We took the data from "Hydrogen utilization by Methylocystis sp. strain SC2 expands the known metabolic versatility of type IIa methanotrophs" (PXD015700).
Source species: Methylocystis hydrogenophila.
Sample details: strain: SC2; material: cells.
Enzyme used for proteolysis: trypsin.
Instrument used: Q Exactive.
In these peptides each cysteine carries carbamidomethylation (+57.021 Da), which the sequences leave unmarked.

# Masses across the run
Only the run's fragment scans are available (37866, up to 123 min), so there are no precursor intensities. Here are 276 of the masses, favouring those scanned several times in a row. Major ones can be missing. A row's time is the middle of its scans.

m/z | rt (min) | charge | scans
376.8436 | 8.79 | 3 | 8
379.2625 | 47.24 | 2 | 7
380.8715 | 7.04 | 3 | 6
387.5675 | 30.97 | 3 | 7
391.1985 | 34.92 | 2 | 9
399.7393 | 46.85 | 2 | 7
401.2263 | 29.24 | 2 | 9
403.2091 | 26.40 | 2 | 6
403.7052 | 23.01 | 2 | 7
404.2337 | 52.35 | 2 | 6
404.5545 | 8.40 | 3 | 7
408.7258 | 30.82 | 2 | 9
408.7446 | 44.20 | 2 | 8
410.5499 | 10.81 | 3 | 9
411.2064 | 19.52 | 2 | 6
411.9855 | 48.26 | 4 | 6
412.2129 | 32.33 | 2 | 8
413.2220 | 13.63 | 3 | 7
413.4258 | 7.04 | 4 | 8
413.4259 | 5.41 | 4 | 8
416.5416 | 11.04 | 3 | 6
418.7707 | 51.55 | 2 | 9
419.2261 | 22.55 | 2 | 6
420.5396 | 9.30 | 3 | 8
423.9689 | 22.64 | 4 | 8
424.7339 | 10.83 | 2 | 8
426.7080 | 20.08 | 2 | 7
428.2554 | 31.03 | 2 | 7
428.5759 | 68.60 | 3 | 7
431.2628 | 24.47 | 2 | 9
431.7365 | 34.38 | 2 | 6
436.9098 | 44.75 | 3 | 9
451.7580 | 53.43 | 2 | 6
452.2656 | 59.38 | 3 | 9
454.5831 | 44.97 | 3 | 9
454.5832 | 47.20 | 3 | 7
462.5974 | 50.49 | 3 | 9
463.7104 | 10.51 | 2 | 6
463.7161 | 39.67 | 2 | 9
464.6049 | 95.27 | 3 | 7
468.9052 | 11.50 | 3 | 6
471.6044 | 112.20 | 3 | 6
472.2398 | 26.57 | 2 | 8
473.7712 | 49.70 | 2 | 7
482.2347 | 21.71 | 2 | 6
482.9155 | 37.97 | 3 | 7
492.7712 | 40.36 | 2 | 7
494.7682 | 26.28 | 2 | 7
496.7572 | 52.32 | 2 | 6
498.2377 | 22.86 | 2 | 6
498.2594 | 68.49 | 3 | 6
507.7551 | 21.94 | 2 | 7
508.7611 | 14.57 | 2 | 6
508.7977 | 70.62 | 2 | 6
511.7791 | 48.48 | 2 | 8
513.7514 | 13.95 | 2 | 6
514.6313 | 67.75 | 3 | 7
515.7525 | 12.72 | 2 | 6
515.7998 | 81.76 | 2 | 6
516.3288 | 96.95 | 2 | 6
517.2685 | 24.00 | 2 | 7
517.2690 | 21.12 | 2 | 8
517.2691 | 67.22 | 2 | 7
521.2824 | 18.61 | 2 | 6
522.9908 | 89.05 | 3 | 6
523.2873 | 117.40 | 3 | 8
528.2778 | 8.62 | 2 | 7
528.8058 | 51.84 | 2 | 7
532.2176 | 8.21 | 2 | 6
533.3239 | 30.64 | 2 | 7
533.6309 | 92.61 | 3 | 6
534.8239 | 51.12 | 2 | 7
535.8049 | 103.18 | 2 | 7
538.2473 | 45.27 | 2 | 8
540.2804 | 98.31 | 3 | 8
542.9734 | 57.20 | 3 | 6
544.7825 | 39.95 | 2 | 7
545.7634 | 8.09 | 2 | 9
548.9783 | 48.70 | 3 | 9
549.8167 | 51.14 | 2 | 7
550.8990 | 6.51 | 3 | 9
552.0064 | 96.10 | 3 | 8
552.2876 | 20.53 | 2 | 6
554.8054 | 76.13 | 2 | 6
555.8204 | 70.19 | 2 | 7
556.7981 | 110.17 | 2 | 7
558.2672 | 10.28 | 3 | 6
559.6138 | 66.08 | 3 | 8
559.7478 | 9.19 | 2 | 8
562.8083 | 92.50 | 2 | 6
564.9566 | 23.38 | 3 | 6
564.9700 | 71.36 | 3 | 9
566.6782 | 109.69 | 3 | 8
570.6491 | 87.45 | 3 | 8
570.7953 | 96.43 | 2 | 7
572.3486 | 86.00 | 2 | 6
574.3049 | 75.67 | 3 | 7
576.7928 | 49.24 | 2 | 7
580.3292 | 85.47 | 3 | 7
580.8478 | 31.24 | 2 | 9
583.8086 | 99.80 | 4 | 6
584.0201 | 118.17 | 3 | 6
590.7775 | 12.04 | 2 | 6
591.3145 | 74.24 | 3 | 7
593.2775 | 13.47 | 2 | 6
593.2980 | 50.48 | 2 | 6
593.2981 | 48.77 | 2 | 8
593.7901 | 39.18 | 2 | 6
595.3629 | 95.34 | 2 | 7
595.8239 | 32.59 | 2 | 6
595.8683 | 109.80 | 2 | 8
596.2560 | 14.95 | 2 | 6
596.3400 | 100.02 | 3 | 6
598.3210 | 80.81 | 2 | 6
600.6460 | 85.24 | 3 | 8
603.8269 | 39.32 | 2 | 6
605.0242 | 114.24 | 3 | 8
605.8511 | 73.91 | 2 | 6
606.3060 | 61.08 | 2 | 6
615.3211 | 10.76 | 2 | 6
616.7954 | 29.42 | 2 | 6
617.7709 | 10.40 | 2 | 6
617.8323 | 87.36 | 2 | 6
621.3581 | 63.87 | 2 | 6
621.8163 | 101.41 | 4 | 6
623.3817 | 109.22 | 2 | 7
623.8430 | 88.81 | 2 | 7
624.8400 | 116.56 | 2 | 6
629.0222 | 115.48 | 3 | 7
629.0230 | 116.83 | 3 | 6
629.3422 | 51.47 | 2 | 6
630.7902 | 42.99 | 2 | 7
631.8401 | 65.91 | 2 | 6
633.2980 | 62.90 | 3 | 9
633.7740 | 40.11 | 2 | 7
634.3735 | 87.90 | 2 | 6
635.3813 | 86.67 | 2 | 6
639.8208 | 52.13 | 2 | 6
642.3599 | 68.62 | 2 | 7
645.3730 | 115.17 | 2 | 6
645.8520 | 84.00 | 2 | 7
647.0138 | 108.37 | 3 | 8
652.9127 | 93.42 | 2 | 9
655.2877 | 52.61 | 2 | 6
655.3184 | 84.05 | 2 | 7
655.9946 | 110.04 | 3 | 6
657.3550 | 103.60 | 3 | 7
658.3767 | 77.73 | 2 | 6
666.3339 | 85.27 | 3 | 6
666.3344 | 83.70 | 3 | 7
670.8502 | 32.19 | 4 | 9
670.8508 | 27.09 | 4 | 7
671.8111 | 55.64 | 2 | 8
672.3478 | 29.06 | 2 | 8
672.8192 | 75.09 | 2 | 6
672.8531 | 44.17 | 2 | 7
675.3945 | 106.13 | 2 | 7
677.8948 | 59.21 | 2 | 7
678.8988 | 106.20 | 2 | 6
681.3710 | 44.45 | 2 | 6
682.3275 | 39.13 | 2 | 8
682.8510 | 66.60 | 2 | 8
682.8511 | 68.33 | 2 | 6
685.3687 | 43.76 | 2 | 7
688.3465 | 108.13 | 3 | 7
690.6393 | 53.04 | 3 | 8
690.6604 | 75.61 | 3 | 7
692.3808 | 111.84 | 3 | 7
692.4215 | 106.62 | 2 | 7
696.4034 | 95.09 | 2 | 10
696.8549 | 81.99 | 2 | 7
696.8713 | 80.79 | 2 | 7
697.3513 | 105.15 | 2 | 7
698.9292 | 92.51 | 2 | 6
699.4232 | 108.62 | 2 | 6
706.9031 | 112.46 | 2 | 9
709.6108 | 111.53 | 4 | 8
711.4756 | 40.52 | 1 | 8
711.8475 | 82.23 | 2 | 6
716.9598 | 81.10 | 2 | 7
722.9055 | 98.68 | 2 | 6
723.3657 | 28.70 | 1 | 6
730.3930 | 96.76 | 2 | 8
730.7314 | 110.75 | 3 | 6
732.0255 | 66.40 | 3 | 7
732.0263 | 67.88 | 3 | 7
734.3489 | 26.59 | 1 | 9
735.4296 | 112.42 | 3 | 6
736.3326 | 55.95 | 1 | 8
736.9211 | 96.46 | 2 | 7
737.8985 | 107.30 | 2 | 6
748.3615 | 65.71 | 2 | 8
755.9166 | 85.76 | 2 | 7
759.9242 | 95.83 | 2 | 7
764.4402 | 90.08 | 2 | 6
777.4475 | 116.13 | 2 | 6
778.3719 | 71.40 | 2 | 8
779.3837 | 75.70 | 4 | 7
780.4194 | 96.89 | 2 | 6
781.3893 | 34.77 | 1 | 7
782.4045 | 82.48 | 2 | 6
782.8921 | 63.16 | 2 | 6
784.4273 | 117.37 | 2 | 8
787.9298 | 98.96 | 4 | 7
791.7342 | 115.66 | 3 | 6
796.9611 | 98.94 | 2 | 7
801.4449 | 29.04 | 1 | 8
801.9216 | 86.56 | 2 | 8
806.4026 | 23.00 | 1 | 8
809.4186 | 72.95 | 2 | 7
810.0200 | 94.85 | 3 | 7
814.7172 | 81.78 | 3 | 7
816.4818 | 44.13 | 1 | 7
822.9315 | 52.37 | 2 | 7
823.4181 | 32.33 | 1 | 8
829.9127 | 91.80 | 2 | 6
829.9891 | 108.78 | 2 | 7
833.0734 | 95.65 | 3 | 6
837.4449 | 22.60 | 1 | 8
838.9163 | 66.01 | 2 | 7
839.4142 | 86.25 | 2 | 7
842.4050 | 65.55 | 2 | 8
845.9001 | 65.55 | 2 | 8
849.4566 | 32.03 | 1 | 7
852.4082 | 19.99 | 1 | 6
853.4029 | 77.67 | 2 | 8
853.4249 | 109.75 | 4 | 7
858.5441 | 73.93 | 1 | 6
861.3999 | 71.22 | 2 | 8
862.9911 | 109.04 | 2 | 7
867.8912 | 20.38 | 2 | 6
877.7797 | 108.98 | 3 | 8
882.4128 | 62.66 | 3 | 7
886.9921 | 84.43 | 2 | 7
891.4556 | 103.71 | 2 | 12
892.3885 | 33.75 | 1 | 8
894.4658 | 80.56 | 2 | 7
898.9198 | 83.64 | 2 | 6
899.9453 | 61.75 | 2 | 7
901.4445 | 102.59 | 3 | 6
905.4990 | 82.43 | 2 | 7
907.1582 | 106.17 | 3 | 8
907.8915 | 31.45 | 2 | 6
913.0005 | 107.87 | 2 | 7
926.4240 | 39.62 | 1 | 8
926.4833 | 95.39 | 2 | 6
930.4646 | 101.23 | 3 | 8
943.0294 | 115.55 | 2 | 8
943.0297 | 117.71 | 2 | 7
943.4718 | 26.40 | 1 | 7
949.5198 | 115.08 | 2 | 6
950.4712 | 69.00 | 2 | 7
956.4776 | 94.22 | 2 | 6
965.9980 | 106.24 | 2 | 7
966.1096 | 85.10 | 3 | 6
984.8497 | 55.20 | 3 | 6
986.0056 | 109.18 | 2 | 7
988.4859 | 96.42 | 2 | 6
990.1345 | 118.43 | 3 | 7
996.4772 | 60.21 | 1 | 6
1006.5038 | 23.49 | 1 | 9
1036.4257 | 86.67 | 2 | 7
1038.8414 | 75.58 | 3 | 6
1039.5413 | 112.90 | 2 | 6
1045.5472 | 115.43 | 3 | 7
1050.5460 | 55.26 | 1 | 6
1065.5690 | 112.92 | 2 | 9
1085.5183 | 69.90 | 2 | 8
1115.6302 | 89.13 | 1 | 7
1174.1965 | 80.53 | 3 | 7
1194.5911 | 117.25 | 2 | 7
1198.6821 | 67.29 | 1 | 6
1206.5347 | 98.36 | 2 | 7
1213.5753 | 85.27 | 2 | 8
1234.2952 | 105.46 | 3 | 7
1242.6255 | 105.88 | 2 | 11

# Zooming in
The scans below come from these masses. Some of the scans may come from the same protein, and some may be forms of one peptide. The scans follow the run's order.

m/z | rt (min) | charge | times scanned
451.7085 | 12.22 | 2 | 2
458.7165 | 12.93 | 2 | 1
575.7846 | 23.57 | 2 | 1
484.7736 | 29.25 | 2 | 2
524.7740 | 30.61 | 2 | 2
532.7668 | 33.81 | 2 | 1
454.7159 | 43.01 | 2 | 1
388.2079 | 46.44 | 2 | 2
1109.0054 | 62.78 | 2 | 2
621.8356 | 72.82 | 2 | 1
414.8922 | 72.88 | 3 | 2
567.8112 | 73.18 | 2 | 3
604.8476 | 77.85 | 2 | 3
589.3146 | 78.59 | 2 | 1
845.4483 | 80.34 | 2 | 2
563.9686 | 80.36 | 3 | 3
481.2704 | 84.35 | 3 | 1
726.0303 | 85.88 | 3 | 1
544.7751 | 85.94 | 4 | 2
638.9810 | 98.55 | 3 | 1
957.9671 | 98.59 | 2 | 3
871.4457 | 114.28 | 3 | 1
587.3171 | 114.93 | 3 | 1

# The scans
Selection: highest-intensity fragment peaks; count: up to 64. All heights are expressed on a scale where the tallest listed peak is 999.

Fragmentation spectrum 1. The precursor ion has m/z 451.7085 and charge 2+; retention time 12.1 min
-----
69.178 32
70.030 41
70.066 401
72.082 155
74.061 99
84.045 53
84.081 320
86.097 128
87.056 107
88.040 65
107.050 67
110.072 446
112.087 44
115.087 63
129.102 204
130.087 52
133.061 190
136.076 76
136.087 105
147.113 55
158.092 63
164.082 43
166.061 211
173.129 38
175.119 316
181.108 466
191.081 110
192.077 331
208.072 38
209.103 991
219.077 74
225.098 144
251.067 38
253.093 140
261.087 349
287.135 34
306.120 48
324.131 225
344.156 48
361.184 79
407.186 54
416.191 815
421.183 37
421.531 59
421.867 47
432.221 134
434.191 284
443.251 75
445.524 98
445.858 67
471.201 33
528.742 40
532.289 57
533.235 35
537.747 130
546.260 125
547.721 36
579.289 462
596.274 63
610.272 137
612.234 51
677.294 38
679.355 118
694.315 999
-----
Peaks accounted for: 175.119 y1, 579.289 y5, 694.315 y6, 416.191 y7^2, 209.103 b2, 324.131 b3, 191.081 b4^2, 158.092 y1-NH3, 287.135 y2-NH3, 677.294 y6-NH3, 407.186 y7-H2O^2, 306.120 b3-H2O, 181.108 a2, 225.098 internal HD-CO, 253.093 internal HD, 84.045 immonium E-H2O, 88.040 immonium D, 110.072 immonium H, 112.087 immonium R-NH3
Shortlist: {"AHDGFAER": "85%"}
Protein: a variant or close relative of M3 family oligoendopeptidase (F7D13_13040, A0ABX6EJC2, Methylocystis rosea)

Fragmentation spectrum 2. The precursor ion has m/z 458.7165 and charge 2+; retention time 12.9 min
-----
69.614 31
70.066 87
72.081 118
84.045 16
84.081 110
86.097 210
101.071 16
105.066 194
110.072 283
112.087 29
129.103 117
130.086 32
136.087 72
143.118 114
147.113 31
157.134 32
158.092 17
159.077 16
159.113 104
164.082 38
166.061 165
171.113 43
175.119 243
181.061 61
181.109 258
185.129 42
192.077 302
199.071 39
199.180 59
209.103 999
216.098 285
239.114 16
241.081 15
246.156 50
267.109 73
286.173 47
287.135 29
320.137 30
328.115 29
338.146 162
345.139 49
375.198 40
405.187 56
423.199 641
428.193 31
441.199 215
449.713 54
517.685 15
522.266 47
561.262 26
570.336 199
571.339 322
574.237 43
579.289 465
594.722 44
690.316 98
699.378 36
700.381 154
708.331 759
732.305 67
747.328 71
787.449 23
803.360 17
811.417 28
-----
Peaks accounted for: 175.119 y1, 375.198 y3, 522.266 y4, 579.289 y5, 708.331 y6, 423.199 y7^2, 209.103 b2, 338.146 b3, 158.092 y1-NH3, 287.135 y2-NH3, 690.316 y6-H2O, 320.137 b3-H2O, 181.109 a2, 449.713 precursor-H2O^2, 239.114 internal HE-CO, 267.109 internal HE, 84.045 immonium E-H2O, 110.072 immonium H, 112.087 immonium R-NH3
Shortlist: {"AHEGFAER": "99%"}
Protein: M3 family oligoendopeptidase (F7D13_13040, A0ABX6EJC2, Methylocystis rosea)

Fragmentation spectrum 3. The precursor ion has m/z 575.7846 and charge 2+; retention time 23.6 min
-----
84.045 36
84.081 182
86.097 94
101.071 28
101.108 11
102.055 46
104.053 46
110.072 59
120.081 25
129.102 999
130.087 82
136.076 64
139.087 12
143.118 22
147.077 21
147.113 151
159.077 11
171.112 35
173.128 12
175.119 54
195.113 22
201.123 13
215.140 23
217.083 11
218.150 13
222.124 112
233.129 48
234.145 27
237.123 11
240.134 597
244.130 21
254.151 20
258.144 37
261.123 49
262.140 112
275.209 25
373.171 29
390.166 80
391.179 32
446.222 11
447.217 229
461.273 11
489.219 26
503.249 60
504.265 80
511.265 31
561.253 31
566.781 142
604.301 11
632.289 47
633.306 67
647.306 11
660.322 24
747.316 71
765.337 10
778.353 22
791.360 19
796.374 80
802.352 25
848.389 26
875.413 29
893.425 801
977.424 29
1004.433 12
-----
Peaks accounted for: 147.113 y1, 262.140 y2, 391.179 y3, 504.265 y4, 633.306 y5, 796.374 y6, 893.425 y7, 447.217 y7^2, 511.265 y8^2, 258.144 b2, 647.306 b5, 129.102 y1-H2O, 130.087 y1-NH3, 244.130 y2-H2O, 373.171 y3-H2O, 778.353 y6-H2O, 875.413 y7-H2O, 240.134 b2-H2O, 102.055 a1, 566.781 precursor-H2O^2, 233.129 internal PY-CO, 261.123 internal PY, 390.166 internal PYE, 503.249 internal PYEL, 632.289 internal PYELE, 747.316 internal PYELED, 84.045 immonium E-H2O, 84.081 immonium K-NH3, 86.097 immonium L/I, 101.108 immonium K, 136.076 immonium Y
Shortlist: {"EKPYELEDK": "99%"}
Protein: M3 family oligoendopeptidase (F7D13_13040, A0ABX6EJC2, Methylocystis rosea)

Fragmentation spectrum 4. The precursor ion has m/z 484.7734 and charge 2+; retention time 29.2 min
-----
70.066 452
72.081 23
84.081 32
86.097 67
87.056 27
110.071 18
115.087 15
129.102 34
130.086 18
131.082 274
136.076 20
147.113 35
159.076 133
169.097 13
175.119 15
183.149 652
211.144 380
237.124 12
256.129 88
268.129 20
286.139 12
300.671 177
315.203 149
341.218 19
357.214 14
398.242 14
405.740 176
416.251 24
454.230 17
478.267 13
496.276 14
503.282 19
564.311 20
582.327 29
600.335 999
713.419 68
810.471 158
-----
Peaks accounted for: 147.113 y1, 315.203 y3, 416.251 y4, 503.282 y5, 600.335 y6, 300.671 y6^2, 713.419 y7, 357.214 y7^2, 810.471 y8, 405.740 y8^2, 159.076 b2, 256.129 b3, 129.102 y1-H2O, 130.086 y1-NH3, 398.242 y4-H2O, 582.327 y6-H2O, 131.082 a2, 169.097 internal AP, 183.149 internal PL-CO, 211.144 internal PL, 268.129 internal PST-H2O, 286.139 internal PST, 454.230 internal PSTPA, 496.276 internal PLPST, 70.066 immonium P, 84.081 immonium K-NH3, 86.097 immonium L/I
Shortlist: {"SAPLPSTPAK": "99%"}
Protein: M3 family oligoendopeptidase (F7D13_13040, A0ABX6EJC2, Methylocystis rosea)

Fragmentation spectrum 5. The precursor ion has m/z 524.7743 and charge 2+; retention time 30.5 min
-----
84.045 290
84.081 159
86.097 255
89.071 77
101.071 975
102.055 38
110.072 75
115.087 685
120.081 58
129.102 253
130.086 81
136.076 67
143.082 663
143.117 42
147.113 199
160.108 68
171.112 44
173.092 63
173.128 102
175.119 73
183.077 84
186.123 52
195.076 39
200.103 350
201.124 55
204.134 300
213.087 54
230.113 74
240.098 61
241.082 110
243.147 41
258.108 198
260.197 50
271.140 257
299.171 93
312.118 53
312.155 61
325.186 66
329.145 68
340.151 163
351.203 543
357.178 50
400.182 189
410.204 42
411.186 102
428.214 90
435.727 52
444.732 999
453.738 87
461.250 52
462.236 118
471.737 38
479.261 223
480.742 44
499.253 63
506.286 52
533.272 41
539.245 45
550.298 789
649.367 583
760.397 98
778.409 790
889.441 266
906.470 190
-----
Peaks accounted for: 147.113 y1, 204.134 y2, 351.203 y3, 479.261 y4, 550.298 y5, 649.367 y6, 325.186 y6^2, 778.409 y7, 906.470 y8, 453.738 y8^2, 143.082 b2, 271.140 b3, 400.182 b4, 499.253 b5, 129.102 y1-H2O, 130.086 y1-NH3, 186.123 y2-H2O, 461.250 y4-H2O, 462.236 y4-NH3, 533.272 y5-NH3, 760.397 y7-H2O, 889.441 y8-NH3, 444.732 y8-H2O^2, 480.742 y9-NH3^2, 115.087 a2, 243.147 a3, 143.117 internal VA-CO, 171.112 internal VA, 200.103 internal AQ, 230.113 internal QE-CO, 240.098 internal QE-H2O, 258.108 internal QE, 299.171 internal VAQ, 329.145 internal AQE, 357.178 internal QEV, 428.214 internal AQEV, 84.045 immonium E-H2O, 84.081 immonium K-NH3, 101.071 immonium Q, 102.055 immonium E, 120.081 immonium F
Shortlist: {"AAQEVAQFGK": "99%"}
Protein: M3 family oligoendopeptidase (F7D13_13040, A0ABX6EJC2, Methylocystis rosea)

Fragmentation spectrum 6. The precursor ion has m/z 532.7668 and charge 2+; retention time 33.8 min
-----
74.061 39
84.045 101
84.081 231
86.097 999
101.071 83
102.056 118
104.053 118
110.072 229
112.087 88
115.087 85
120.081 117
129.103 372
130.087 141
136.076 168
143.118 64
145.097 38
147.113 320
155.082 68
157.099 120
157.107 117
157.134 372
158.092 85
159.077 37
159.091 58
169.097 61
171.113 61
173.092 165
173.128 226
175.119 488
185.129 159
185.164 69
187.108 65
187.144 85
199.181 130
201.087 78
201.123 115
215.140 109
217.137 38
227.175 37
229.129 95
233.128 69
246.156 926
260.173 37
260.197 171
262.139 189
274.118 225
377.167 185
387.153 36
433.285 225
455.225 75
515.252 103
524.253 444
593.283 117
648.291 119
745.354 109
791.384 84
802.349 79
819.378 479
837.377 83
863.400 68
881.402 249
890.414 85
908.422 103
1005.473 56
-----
Peaks accounted for: 175.119 y1, 246.156 y2, 908.422 y7, 593.283 b4, 819.378 b6, 890.414 b7, 157.107 y1-H2O, 158.092 y1-NH3, 229.129 y2-NH3, 455.225 y4-NH3, 802.349 b6-NH3, 791.384 a6, 524.253 precursor-NH3^2, 84.045 immonium E-H2O, 102.056 immonium E, 112.087 immonium R-NH3, 136.076 immonium Y, 159.091 immonium W
Shortlist: {"RYSWPEAR": "98%"}
Protein: M3 family oligoendopeptidase (F7D13_13040, A0ABX6EJC2, Methylocystis rosea)

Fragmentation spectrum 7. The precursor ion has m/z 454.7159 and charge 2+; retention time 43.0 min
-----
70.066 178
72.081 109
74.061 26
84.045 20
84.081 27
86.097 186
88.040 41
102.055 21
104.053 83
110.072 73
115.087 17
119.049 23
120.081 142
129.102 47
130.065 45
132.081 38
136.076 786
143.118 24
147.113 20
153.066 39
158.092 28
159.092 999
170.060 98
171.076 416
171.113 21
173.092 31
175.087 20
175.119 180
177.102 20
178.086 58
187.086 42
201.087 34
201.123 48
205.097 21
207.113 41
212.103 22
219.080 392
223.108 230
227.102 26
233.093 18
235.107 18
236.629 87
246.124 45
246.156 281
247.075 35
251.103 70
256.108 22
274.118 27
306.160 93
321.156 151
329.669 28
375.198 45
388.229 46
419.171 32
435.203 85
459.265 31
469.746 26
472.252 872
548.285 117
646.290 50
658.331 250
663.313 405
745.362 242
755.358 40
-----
Peaks accounted for: 175.119 y1, 246.156 y2, 375.198 y3, 472.252 y4, 236.629 y4^2, 658.331 y5, 329.669 y5^2, 745.362 y6, 251.103 b2, 158.092 y1-NH3, 321.156 y5-NH3^2, 233.093 b2-H2O, 419.171 b3-H2O, 223.108 a2, 173.092 internal EA-CO, 201.087 internal EA, 227.102 internal PE, 246.124 internal SW-CO, 256.108 internal SW-H2O, 274.118 internal SW, 70.066 immonium P, 84.045 immonium E-H2O, 102.055 immonium E, 136.076 immonium Y, 159.092 immonium W
Shortlist: {"YSWPEAR": "99%"}
Protein: M3 family oligoendopeptidase (F7D13_13040, A0ABX6EJC2, Methylocystis rosea)

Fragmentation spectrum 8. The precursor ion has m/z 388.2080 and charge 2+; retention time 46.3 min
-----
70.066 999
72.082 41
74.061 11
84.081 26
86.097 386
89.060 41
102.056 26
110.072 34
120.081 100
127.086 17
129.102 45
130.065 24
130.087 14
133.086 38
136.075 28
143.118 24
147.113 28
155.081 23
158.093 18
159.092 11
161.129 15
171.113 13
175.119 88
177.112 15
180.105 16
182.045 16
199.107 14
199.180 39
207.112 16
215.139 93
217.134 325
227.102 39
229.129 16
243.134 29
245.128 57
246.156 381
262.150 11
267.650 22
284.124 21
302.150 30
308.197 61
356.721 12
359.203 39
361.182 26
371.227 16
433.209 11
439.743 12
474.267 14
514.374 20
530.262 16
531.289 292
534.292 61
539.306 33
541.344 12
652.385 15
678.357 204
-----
Peaks accounted for: 175.119 y1, 246.156 y2, 361.182 y3, 474.267 y4, 531.289 y5, 678.357 y6, 245.128 b2, 302.150 b3, 530.262 b5, 158.093 y1-NH3, 229.129 y2-NH3, 217.134 a2, 143.118 internal GL-CO, 171.113 internal GL, 433.209 internal FGLD, 70.066 immonium P, 86.097 immonium L/I, 120.081 immonium F
Shortlist: {"PFGLDAR": "99%"}
Protein: M3 family oligoendopeptidase (F7D13_13040, A0ABX6EJC2, Methylocystis rosea)

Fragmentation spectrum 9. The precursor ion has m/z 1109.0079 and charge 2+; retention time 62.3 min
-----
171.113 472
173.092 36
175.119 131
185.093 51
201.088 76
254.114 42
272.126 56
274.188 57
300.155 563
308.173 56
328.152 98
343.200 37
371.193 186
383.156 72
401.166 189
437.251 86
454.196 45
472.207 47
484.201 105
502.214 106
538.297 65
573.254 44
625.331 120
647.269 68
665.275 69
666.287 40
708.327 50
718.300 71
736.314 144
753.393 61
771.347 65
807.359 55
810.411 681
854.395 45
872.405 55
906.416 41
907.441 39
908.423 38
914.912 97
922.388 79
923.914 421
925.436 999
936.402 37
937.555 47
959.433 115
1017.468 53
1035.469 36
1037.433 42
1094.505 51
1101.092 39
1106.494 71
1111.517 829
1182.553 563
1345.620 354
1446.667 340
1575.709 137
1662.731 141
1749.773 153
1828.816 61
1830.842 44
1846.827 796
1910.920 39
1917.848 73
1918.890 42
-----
Peaks accounted for: none
Shortlist: no confident match

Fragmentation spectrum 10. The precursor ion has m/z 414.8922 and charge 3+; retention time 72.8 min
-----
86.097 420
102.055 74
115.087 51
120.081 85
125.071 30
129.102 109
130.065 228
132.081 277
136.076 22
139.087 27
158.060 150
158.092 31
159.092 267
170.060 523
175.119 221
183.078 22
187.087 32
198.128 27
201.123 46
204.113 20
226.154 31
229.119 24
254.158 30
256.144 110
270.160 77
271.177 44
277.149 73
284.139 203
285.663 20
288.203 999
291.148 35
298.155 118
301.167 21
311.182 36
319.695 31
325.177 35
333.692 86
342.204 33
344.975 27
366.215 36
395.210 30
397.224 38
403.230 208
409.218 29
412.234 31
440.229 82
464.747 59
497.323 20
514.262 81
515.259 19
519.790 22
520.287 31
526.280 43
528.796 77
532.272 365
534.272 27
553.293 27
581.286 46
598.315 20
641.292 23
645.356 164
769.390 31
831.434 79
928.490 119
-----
Peaks accounted for: 175.119 y1, 288.203 y2, 403.230 y3, 532.272 y4, 645.356 y5, 831.434 y6, 928.490 y7, 464.747 y7^2, 528.796 y8^2, 158.092 b2^2, 412.234 b3, 598.315 b4, 271.177 y2-NH3, 514.262 y4-H2O, 519.790 y8-H2O^2, 520.287 y8-NH3^2, 298.155 b2-NH3, 395.210 b3-NH3, 581.286 b4-NH3, 291.148 b4-NH3^2, 409.218 precursor-NH3^3, 201.123 internal DI-CO, 226.154 internal KP, 229.119 internal DI, 256.144 internal PW-CO, 284.139 internal PW, 397.224 internal PWL, 641.292 internal PWLED, 86.097 immonium L/I, 102.055 immonium E, 159.092 immonium W
Shortlist: {"WKPWLEDIR": "99%"}
Protein: M3 family oligoendopeptidase (F7D13_13040, A0ABX6EJC2, Methylocystis rosea)

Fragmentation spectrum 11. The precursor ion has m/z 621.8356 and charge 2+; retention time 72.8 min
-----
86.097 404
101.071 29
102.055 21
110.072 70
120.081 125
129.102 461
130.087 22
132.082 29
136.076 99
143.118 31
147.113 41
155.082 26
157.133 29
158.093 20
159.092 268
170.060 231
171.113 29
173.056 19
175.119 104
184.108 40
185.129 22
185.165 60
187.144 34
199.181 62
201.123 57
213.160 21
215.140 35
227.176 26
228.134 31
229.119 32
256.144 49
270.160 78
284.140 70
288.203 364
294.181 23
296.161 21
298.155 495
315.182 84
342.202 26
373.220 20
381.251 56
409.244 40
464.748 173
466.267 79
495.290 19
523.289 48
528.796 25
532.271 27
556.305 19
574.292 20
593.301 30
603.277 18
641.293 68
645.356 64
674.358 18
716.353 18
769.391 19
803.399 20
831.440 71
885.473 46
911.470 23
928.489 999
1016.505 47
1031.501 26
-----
Same neutral mass as scan 10, at another charge and at about the same time. Shared peaks include that scan's y1, y2, y4, y5, y6, y7, y7^2 and y8^2.
Peaks accounted for: 175.119 y1, 288.203 y2, 532.271 y4, 645.356 y5, 831.440 y6, 928.489 y7, 464.748 y7^2, 528.796 y8^2, 315.182 b2, 158.093 y1-NH3, 911.470 y7-NH3, 298.155 b2-NH3, 201.123 internal DI-CO, 229.119 internal DI, 256.144 internal PW-CO, 284.140 internal PW, 641.293 internal PWLED, 86.097 immonium L/I, 102.055 immonium E, 159.092 immonium W
Shortlist: {"WKPWLEDIR": "99%"}
Protein: M3 family oligoendopeptidase (F7D13_13040, A0ABX6EJC2, Methylocystis rosea)

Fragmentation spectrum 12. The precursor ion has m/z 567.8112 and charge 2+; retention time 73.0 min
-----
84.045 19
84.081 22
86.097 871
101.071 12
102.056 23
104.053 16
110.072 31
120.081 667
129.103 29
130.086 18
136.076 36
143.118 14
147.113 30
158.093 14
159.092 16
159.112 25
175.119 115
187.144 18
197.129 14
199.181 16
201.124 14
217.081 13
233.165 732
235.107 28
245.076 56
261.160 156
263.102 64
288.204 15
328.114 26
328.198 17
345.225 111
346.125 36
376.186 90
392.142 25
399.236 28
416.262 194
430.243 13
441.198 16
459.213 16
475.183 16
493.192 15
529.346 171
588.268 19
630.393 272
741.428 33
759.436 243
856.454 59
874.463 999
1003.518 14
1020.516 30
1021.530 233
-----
Peaks accounted for: none
Shortlist: none found

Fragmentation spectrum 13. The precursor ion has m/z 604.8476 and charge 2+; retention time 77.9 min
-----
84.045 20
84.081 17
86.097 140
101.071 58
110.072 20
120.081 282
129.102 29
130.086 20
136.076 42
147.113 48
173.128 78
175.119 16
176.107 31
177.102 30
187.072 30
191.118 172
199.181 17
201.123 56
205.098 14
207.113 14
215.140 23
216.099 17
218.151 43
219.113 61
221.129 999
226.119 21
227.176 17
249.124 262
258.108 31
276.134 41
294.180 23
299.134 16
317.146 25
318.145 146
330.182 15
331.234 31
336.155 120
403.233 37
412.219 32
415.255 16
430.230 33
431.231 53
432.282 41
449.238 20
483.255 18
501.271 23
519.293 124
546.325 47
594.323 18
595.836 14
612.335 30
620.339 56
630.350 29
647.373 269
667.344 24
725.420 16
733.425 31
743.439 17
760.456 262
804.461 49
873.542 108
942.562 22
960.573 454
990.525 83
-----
Peaks accounted for: 147.113 y1, 218.151 y2, 331.234 y3, 432.282 y4, 546.325 y5, 647.373 y6, 760.456 y7, 873.542 y8, 960.573 y9, 249.124 b2, 336.155 b3, 449.238 b4, 129.102 y1-H2O, 130.086 y1-NH3, 201.123 y2-NH3, 415.255 y4-NH3, 630.350 y6-NH3, 942.562 y9-H2O, 318.145 b3-H2O, 431.231 b4-H2O, 221.129 a2, 199.181 internal LI-CO, 215.140 internal IT, 216.099 internal TN, 227.176 internal LI, 299.134 internal TNT-H2O, 317.146 internal TNT, 430.230 internal ITNT, 84.081 immonium K-NH3, 86.097 immonium L/I, 120.081 immonium F
Shortlist: {"TFSLITNTLAK": "99%"}
Protein: M3 family oligoendopeptidase (F7D13_13040, A0ABX6EJC2, Methylocystis rosea)

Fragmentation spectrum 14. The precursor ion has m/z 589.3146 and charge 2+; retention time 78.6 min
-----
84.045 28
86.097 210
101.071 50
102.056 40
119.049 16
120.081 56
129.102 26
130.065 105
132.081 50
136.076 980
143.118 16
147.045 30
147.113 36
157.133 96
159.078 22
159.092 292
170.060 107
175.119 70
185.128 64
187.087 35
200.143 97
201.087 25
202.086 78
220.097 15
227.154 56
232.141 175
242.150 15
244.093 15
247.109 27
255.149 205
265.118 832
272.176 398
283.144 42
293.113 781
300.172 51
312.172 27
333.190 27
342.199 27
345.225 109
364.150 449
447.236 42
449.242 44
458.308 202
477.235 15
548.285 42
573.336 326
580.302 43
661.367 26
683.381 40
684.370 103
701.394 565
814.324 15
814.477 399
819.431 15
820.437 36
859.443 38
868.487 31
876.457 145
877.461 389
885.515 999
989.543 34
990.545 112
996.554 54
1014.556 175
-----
Peaks accounted for: 175.119 y1, 232.141 y2, 345.225 y3, 458.308 y4, 573.336 y5, 701.394 y6, 814.477 y7, 885.515 y8, 1014.556 y9, 293.113 b2, 364.150 b3, 477.235 b4, 683.381 y6-H2O, 684.370 y6-NH3, 342.199 y6-H2O^2, 868.487 y8-NH3, 996.554 y9-H2O, 265.118 a2, 449.242 a4, 157.133 internal AL-CO, 185.128 internal AL, 201.087 internal EA, 242.150 internal LQ, 244.093 internal QD, 84.045 immonium E-H2O, 86.097 immonium L/I, 101.071 immonium Q, 102.056 immonium E, 136.076 immonium Y
Shortlist: {"YEALQDLLGR": "99%"}
Protein: M3 family oligoendopeptidase (F7D13_13040, A0ABX6EJC2, Methylocystis rosea)
Likely also present: WLGGTLTNWK (2+), giving 147.113 y1, 300.172 b2, 333.190 y2, 447.236 y3, 548.285 y4, 661.367 y5, 819.431 y7, 876.457 y8, 989.543 y9

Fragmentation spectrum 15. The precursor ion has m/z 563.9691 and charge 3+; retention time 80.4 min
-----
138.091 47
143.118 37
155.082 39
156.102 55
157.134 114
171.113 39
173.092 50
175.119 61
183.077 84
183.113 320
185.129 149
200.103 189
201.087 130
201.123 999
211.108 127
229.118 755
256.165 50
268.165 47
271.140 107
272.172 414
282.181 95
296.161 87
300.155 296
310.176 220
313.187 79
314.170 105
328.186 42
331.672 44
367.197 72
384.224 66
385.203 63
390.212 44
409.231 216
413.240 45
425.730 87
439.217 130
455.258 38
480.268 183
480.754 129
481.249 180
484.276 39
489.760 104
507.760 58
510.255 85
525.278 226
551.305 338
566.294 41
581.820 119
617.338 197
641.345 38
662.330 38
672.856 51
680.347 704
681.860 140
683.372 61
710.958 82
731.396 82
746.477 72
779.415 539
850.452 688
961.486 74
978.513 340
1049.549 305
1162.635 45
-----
Peaks accounted for: 175.119 y1, 272.172 y2, 409.231 y3, 480.268 y4, 551.305 y5, 680.347 y6, 779.415 y7, 390.212 y7^2, 850.452 y8, 425.730 y8^2, 978.513 y9, 489.760 y9^2, 1049.549 y10, 525.278 y10^2, 1162.635 y11, 581.820 y11^2, 617.338 y12^2, 681.860 y13^2, 731.396 y14^2, 229.118 b2, 328.186 b3, 641.345 b6, 331.672 y6-H2O^2, 961.486 y9-NH3, 480.754 y9-H2O^2, 481.249 y9-NH3^2, 672.856 y13-H2O^2, 211.108 b2-H2O, 310.176 b3-H2O, 439.217 b4-H2O, 510.255 b5-H2O, 201.123 a2, 143.118 internal AV-CO, 157.134 internal AL-CO, 171.113 internal AV, 173.092 internal EA-CO, 183.077 internal EA-H2O, 185.129 internal AL, 200.103 internal AQ, 201.087 internal EA, 256.165 internal ALA, 271.140 internal AQA, 296.161 internal EAL-H2O, 300.155 internal VEA, 313.187 internal LAQ, 314.170 internal EAL, 384.224 internal ALAQ, 413.240 internal VEAL
Shortlist: {"EVVEALAQAVEAAHPR": "99%"}
Protein: M3 family oligoendopeptidase (F7D13_13040, A0ABX6EJC2, Methylocystis rosea)

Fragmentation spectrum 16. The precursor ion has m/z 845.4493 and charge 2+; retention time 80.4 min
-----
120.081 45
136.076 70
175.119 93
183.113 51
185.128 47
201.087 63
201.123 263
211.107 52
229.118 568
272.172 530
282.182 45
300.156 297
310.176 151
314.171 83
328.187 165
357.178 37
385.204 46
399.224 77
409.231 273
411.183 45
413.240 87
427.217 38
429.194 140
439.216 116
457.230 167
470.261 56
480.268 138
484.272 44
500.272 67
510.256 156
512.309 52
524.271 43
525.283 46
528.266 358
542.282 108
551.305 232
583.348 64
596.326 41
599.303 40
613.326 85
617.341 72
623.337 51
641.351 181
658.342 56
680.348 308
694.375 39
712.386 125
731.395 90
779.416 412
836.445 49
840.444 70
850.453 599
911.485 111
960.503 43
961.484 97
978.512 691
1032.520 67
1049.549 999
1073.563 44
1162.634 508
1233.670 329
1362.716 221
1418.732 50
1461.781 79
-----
Same neutral mass as scan 15, in a different charge state and at about the same time. The peaks in common include that scan's y7, y8, y9, y10, y10^2, y11, y12^2 and y14^2.
Peaks accounted for: 175.119 y1, 272.172 y2, 409.231 y3, 480.268 y4, 551.305 y5, 680.348 y6, 779.416 y7, 850.453 y8, 978.512 y9, 1049.549 y10, 525.283 y10^2, 1162.634 y11, 1233.670 y12, 617.341 y12^2, 1362.716 y13, 1461.781 y14, 731.395 y14^2, 229.118 b2, 328.187 b3, 457.230 b4, 528.266 b5, 641.351 b6, 712.386 b7, 840.444 b8, 911.485 b9, 1418.732 b14, 960.503 y9-H2O, 961.484 y9-NH3, 1032.520 y10-NH3, 211.107 b2-H2O, 310.176 b3-H2O, 439.216 b4-H2O, 510.256 b5-H2O, 623.337 b6-H2O, 694.375 b7-H2O, 201.123 a2, 500.272 a5, 836.445 precursor-H2O^2, 185.128 internal AL, 201.087 internal EA, 300.156 internal VEA, 314.171 internal EAL, 399.224 internal VVEA, 413.240 internal VEAL
Shortlist: {"EVVEALAQAVEAAHPR": "99%"}
Protein: M3 family oligoendopeptidase (F7D13_13040, A0ABX6EJC2, Methylocystis rosea)

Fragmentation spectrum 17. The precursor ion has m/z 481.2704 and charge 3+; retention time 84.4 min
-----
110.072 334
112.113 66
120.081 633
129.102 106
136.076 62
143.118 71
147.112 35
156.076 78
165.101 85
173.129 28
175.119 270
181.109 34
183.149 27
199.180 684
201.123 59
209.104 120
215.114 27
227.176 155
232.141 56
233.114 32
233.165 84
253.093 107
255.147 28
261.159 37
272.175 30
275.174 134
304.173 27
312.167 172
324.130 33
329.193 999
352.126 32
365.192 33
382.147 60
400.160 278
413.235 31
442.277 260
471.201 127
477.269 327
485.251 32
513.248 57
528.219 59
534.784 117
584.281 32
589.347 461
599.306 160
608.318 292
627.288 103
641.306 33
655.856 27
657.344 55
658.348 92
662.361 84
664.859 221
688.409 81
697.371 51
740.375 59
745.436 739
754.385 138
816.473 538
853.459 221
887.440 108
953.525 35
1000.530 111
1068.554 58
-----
Peaks accounted for: 175.119 y1, 232.141 y2, 329.193 y3, 165.101 y3^2, 442.277 y4, 589.347 y5, 688.409 y6, 745.436 y7, 816.473 y8, 953.525 y9, 477.269 y9^2, 1068.554 y10, 534.784 y10^2, 608.318 y11^2, 664.859 y12^2, 227.176 b2, 697.371 b6, 754.385 b7, 853.459 b8, 1000.530 b9, 215.114 y2-NH3, 312.167 y3-NH3, 599.306 y11-H2O^2, 655.856 y12-H2O^2, 199.180 a2, 181.109 internal HA-CO, 209.104 internal HA, 233.165 internal LF-CO, 253.093 internal DH, 261.159 internal LF, 324.130 internal DHA, 365.192 internal HAGV, 400.160 internal FDH, 471.201 internal FDHA, 513.248 internal LFDH, 110.072 immonium H, 120.081 immonium F
Shortlist: {"LLFDHAGVFLPGR": "99%"}
Protein: ABC-F family ATP-binding cassette domain-containing protein (F7D13_03410, A0ABX6EH03, Methylocystis rosea)

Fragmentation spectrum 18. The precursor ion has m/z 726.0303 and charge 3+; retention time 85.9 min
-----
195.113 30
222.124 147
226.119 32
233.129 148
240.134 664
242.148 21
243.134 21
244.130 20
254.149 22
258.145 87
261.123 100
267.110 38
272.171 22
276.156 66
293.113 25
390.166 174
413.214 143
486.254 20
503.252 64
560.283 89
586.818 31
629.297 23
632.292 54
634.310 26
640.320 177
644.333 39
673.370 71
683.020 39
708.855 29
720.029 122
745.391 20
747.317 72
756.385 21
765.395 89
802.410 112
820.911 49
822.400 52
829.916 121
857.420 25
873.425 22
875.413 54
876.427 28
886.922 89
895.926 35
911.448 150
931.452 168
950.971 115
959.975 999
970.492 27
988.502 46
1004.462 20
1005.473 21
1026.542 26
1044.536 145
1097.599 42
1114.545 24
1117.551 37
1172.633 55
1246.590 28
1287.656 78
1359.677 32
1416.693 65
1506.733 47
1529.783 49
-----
Compared with scan 3, the neutral mass is about 1025.51 Da heavier. The peaks in common include that scan's b2. Moved by the same mass, divided by the ion's charge: scan 3's y1 to 1172.633 (y9 here), y2 to 1287.656 (y10 here), y3 to 1416.693 (y11 here), y4 to 1529.783 (y12 here), y7^2 to 959.975 (y15^2 here).
Peaks accounted for: 276.156 y2, 413.214 y3, 560.283 y4, 673.370 y5, 802.410 y6, 931.452 y7, 1044.536 y8, 1172.633 y9, 586.818 y9^2, 1287.656 y10, 644.333 y10^2, 1416.693 y11, 708.855 y11^2, 1529.783 y12, 765.395 y12^2, 829.916 y13^2, 911.448 y14^2, 959.975 y15^2, 640.320 y15^3, 683.020 y16^3, 258.145 b2, 1004.462 b8, 950.971 b15^2, 756.385 y12-H2O^2, 820.911 y13-H2O^2, 240.134 b2-H2O, 629.297 b5-H2O, 1114.545 b9-H2O, 720.029 precursor-H2O^3, 233.129 internal PY-CO, 243.134 internal EL, 244.130 internal DK, 261.123 internal PY, 267.110 internal HE, 293.113 internal YE, 390.166 internal PYE, 486.254 internal LEDK, 503.252 internal PYEL, 632.292 internal PYELE, 747.317 internal PYELED, 1005.473 b8 iso1
Shortlist: {"EKPYELEDKLEELFHEK": "99%"}
Protein: M3 family oligoendopeptidase (F7D13_13040, A0ABX6EJC2, Methylocystis rosea)

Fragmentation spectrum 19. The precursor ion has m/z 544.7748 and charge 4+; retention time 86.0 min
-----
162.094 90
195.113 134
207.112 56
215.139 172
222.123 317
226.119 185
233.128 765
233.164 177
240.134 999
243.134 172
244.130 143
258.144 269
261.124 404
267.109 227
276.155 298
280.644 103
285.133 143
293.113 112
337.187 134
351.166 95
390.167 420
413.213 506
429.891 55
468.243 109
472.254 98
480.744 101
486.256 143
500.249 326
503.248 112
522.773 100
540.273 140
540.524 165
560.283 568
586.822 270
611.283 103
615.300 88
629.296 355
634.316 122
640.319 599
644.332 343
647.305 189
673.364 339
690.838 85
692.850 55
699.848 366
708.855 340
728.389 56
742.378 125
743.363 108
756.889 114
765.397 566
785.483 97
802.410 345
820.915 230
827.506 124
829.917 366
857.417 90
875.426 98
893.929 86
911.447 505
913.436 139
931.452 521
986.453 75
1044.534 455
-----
The same neutral mass as scan 18, in a different charge state and at about the same time. Shared peaks include that scan's y8, y9^2, y10^2, y11^2, y12^2, y13^2, y14^2 and y15^3.
Peaks accounted for: 276.155 y2, 413.213 y3, 207.112 y3^2, 560.283 y4, 280.644 y4^2, 673.364 y5, 337.187 y5^2, 802.410 y6, 931.452 y7, 1044.534 y8, 522.773 y8^2, 586.822 y9^2, 644.332 y10^2, 429.891 y10^3, 708.855 y11^2, 765.397 y12^2, 829.917 y13^2, 911.447 y14^2, 640.319 y15^3, 258.144 b2, 647.305 b5, 634.316 b15^3, 913.436 y7-H2O, 699.848 y11-H2O^2, 756.889 y12-NH3^2, 820.915 y13-H2O^2, 240.134 b2-H2O, 500.249 b4-H2O, 629.296 b5-H2O, 742.378 b6-H2O, 743.363 b6-NH3, 986.453 b8-H2O, 540.273 precursor-H2O^4, 540.524 precursor-NH3^4, 215.139 internal EL-CO, 233.128 internal PY-CO, 243.134 internal EL, 244.130 internal DK, 261.124 internal PY, 267.109 internal HE, 285.133 internal FH, 293.113 internal YE, 390.167 internal PYE, 486.256 internal LEDK, 503.248 internal PYEL
Shortlist: {"EKPYELEDKLEELFHEK": "99%"}
Protein: M3 family oligoendopeptidase (F7D13_13040, A0ABX6EJC2, Methylocystis rosea)

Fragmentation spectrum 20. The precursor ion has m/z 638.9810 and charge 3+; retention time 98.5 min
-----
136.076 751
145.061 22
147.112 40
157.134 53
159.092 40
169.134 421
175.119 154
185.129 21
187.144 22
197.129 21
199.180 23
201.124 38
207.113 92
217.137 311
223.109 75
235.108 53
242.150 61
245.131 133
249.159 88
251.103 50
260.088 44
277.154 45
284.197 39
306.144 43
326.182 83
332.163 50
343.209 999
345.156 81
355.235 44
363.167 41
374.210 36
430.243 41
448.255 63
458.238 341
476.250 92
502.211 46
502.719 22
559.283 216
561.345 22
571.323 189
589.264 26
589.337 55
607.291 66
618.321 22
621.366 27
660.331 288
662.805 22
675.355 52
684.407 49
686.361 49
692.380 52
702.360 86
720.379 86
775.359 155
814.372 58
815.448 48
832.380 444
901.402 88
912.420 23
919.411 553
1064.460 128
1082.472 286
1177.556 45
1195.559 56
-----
Peaks accounted for: 175.119 y1, 343.209 y3, 458.238 y4, 559.283 y5, 660.331 y6, 775.359 y7, 832.380 y8, 919.411 y9, 1082.472 y10, 1195.559 y11, 245.131 b2, 332.163 b3, 607.291 b6, 720.379 b7, 326.182 y3-NH3, 814.372 y8-H2O, 901.402 y9-H2O, 1064.460 y10-H2O, 1177.556 y11-H2O, 702.360 b7-H2O, 815.448 b8-H2O, 217.137 a2, 692.380 a7, 145.061 internal SG, 207.113 internal SF-CO, 223.109 internal YS-CO, 235.108 internal SF, 242.150 internal AGL, 249.159 internal LY-CO, 251.103 internal YS, 260.088 internal SGD, 277.154 internal LY, 284.197 internal GLL, 306.144 internal SFA, 355.235 internal AGLL, 363.167 internal SFAG, 136.076 immonium Y
Shortlist: {"LMSFAGLLYSGDTTDPAR": "99%"}
Protein: M3 family oligoendopeptidase (F7D13_13040, A0ABX6EJC2, Methylocystis rosea)

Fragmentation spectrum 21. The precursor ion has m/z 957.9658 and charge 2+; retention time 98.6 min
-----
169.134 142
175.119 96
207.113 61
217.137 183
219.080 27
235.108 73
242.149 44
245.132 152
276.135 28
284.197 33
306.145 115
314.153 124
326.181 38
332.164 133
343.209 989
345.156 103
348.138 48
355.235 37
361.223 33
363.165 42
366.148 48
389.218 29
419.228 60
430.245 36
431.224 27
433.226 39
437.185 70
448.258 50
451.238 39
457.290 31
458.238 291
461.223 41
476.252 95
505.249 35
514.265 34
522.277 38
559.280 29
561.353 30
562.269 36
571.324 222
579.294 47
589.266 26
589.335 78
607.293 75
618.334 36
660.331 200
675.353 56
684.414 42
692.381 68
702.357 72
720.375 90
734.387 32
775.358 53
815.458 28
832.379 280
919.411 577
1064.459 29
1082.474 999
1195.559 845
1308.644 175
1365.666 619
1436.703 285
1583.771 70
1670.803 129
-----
Same neutral mass as scan 20, in a different charge state and at about the same time. Shared peaks include scan 20's y4, y5, y6, y7, y8, y9, y10 and y11.
Peaks accounted for: 175.119 y1, 343.209 y3, 458.238 y4, 559.280 y5, 660.331 y6, 775.358 y7, 832.379 y8, 919.411 y9, 1082.474 y10, 1195.559 y11, 1308.644 y12, 1365.666 y13, 1436.703 y14, 1583.771 y15, 1670.803 y16, 245.132 b2, 332.164 b3, 607.293 b6, 720.375 b7, 326.181 y3-NH3, 1064.459 y10-H2O, 314.153 b3-H2O, 461.223 b4-H2O, 217.137 a2, 579.294 a6, 692.381 a7, 207.113 internal SF-CO, 219.080 internal MS, 235.108 internal SF, 242.149 internal AGL, 276.135 internal FAG, 284.197 internal GLL, 306.145 internal SFA, 348.138 internal MSF-H2O, 355.235 internal AGLL, 363.165 internal SFAG, 366.148 internal MSF, 389.218 internal FAGL, 437.185 internal MSFA
Shortlist: {"LMSFAGLLYSGDTTDPAR": "99%"}
Protein: M3 family oligoendopeptidase (F7D13_13040, A0ABX6EJC2, Methylocystis rosea)

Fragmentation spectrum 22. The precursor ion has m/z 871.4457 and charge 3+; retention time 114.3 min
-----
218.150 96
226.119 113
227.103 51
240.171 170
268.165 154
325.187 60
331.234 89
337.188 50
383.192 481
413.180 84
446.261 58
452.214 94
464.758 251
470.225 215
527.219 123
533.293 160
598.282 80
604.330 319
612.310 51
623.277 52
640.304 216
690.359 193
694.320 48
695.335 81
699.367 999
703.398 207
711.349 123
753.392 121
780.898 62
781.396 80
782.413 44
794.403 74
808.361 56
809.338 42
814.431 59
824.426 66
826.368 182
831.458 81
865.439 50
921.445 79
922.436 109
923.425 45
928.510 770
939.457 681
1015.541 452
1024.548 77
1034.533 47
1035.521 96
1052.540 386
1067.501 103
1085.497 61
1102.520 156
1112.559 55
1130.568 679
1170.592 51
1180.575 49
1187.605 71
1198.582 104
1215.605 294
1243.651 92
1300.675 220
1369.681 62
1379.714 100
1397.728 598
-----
Peaks accounted for: none
Shortlist: unassigned

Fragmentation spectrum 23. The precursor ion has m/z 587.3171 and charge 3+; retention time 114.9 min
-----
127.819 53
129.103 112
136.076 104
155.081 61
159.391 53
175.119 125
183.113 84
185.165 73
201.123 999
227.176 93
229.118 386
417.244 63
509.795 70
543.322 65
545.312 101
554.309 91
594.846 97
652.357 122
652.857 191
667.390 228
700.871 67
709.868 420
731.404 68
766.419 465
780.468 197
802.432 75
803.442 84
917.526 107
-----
Peaks accounted for: 175.119 y1, 417.244 y3, 554.309 y4, 667.390 y5, 780.468 y6, 917.526 y7, 509.795 y8^2, 545.312 y9^2, 594.846 y10^2, 652.357 y11^2, 709.868 y12^2, 766.419 y13^2, 229.118 b2, 700.871 y12-H2O^2, 201.123 a2, 227.176 internal LL, 652.857 y11^2 iso1
Shortlist: {"DLLDDVATHILHLER": "99%"}
Protein: ABC-F family ATP-binding cassette domain-containing protein (F7D13_03410, A0ABX6EH03, Methylocystis rosea)

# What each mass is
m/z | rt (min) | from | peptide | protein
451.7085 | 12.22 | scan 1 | AHDGFAER | a variant or close relative of M3 family oligoendopeptidase (A0ABX6EJC2)
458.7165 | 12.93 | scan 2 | AHEGFAER | M3 family oligoendopeptidase (A0ABX6EJC2)
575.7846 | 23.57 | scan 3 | EKPYELEDK | M3 family oligoendopeptidase (A0ABX6EJC2)
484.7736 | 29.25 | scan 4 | SAPLPSTPAK | M3 family oligoendopeptidase (A0ABX6EJC2)
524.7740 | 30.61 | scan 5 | AAQEVAQFGK | M3 family oligoendopeptidase (A0ABX6EJC2)
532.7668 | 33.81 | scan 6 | RYSWPEAR | M3 family oligoendopeptidase (A0ABX6EJC2)
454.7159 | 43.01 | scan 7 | YSWPEAR | M3 family oligoendopeptidase (A0ABX6EJC2)
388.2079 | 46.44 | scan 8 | PFGLDAR | M3 family oligoendopeptidase (A0ABX6EJC2)
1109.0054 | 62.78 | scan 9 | unassigned | -
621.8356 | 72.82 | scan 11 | WKPWLEDIR | M3 family oligoendopeptidase (A0ABX6EJC2)
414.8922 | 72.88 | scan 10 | WKPWLEDIR | M3 family oligoendopeptidase (A0ABX6EJC2)
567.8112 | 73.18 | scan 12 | unassigned | -
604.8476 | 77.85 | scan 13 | TFSLITNTLAK | M3 family oligoendopeptidase (A0ABX6EJC2)
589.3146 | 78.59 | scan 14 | YEALQDLLGR | M3 family oligoendopeptidase (A0ABX6EJC2)
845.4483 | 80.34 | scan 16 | EVVEALAQAVEAAHPR | M3 family oligoendopeptidase (A0ABX6EJC2)
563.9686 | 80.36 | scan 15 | EVVEALAQAVEAAHPR | M3 family oligoendopeptidase (A0ABX6EJC2)
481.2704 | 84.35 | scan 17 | LLFDHAGVFLPGR | ABC-F family ATP-binding cassette domain-containing protein (A0ABX6EH03)
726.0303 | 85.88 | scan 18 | EKPYELEDKLEELFHEK | M3 family oligoendopeptidase (A0ABX6EJC2)
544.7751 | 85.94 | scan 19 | EKPYELEDKLEELFHEK | M3 family oligoendopeptidase (A0ABX6EJC2)
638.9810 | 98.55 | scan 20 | LMSFAGLLYSGDTTDPAR | M3 family oligoendopeptidase (A0ABX6EJC2)
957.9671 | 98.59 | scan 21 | LMSFAGLLYSGDTTDPAR | M3 family oligoendopeptidase (A0ABX6EJC2)
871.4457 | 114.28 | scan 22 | unassigned | -
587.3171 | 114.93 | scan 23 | DLLDDVATHILHLER | ABC-F family ATP-binding cassette domain-containing protein (A0ABX6EH03)

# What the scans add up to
- Scans 1, 2, 3, 4, 5, 6, 7, 8, 10, 11, 13, 14, 15, 16, 18, 19, 20 and 21: 14 peptides of M3 family oligoendopeptidase (F7D13_13040, A0ABX6EJC2, Methylocystis rosea) or of its close relatives.
- Scans 17 and 23: 2 peptides of ABC-F family ATP-binding cassette domain-containing protein (F7D13_03410, A0ABX6EH03, Methylocystis rosea). These scans cover residues 15-27 and 204-218 of its 619 residues.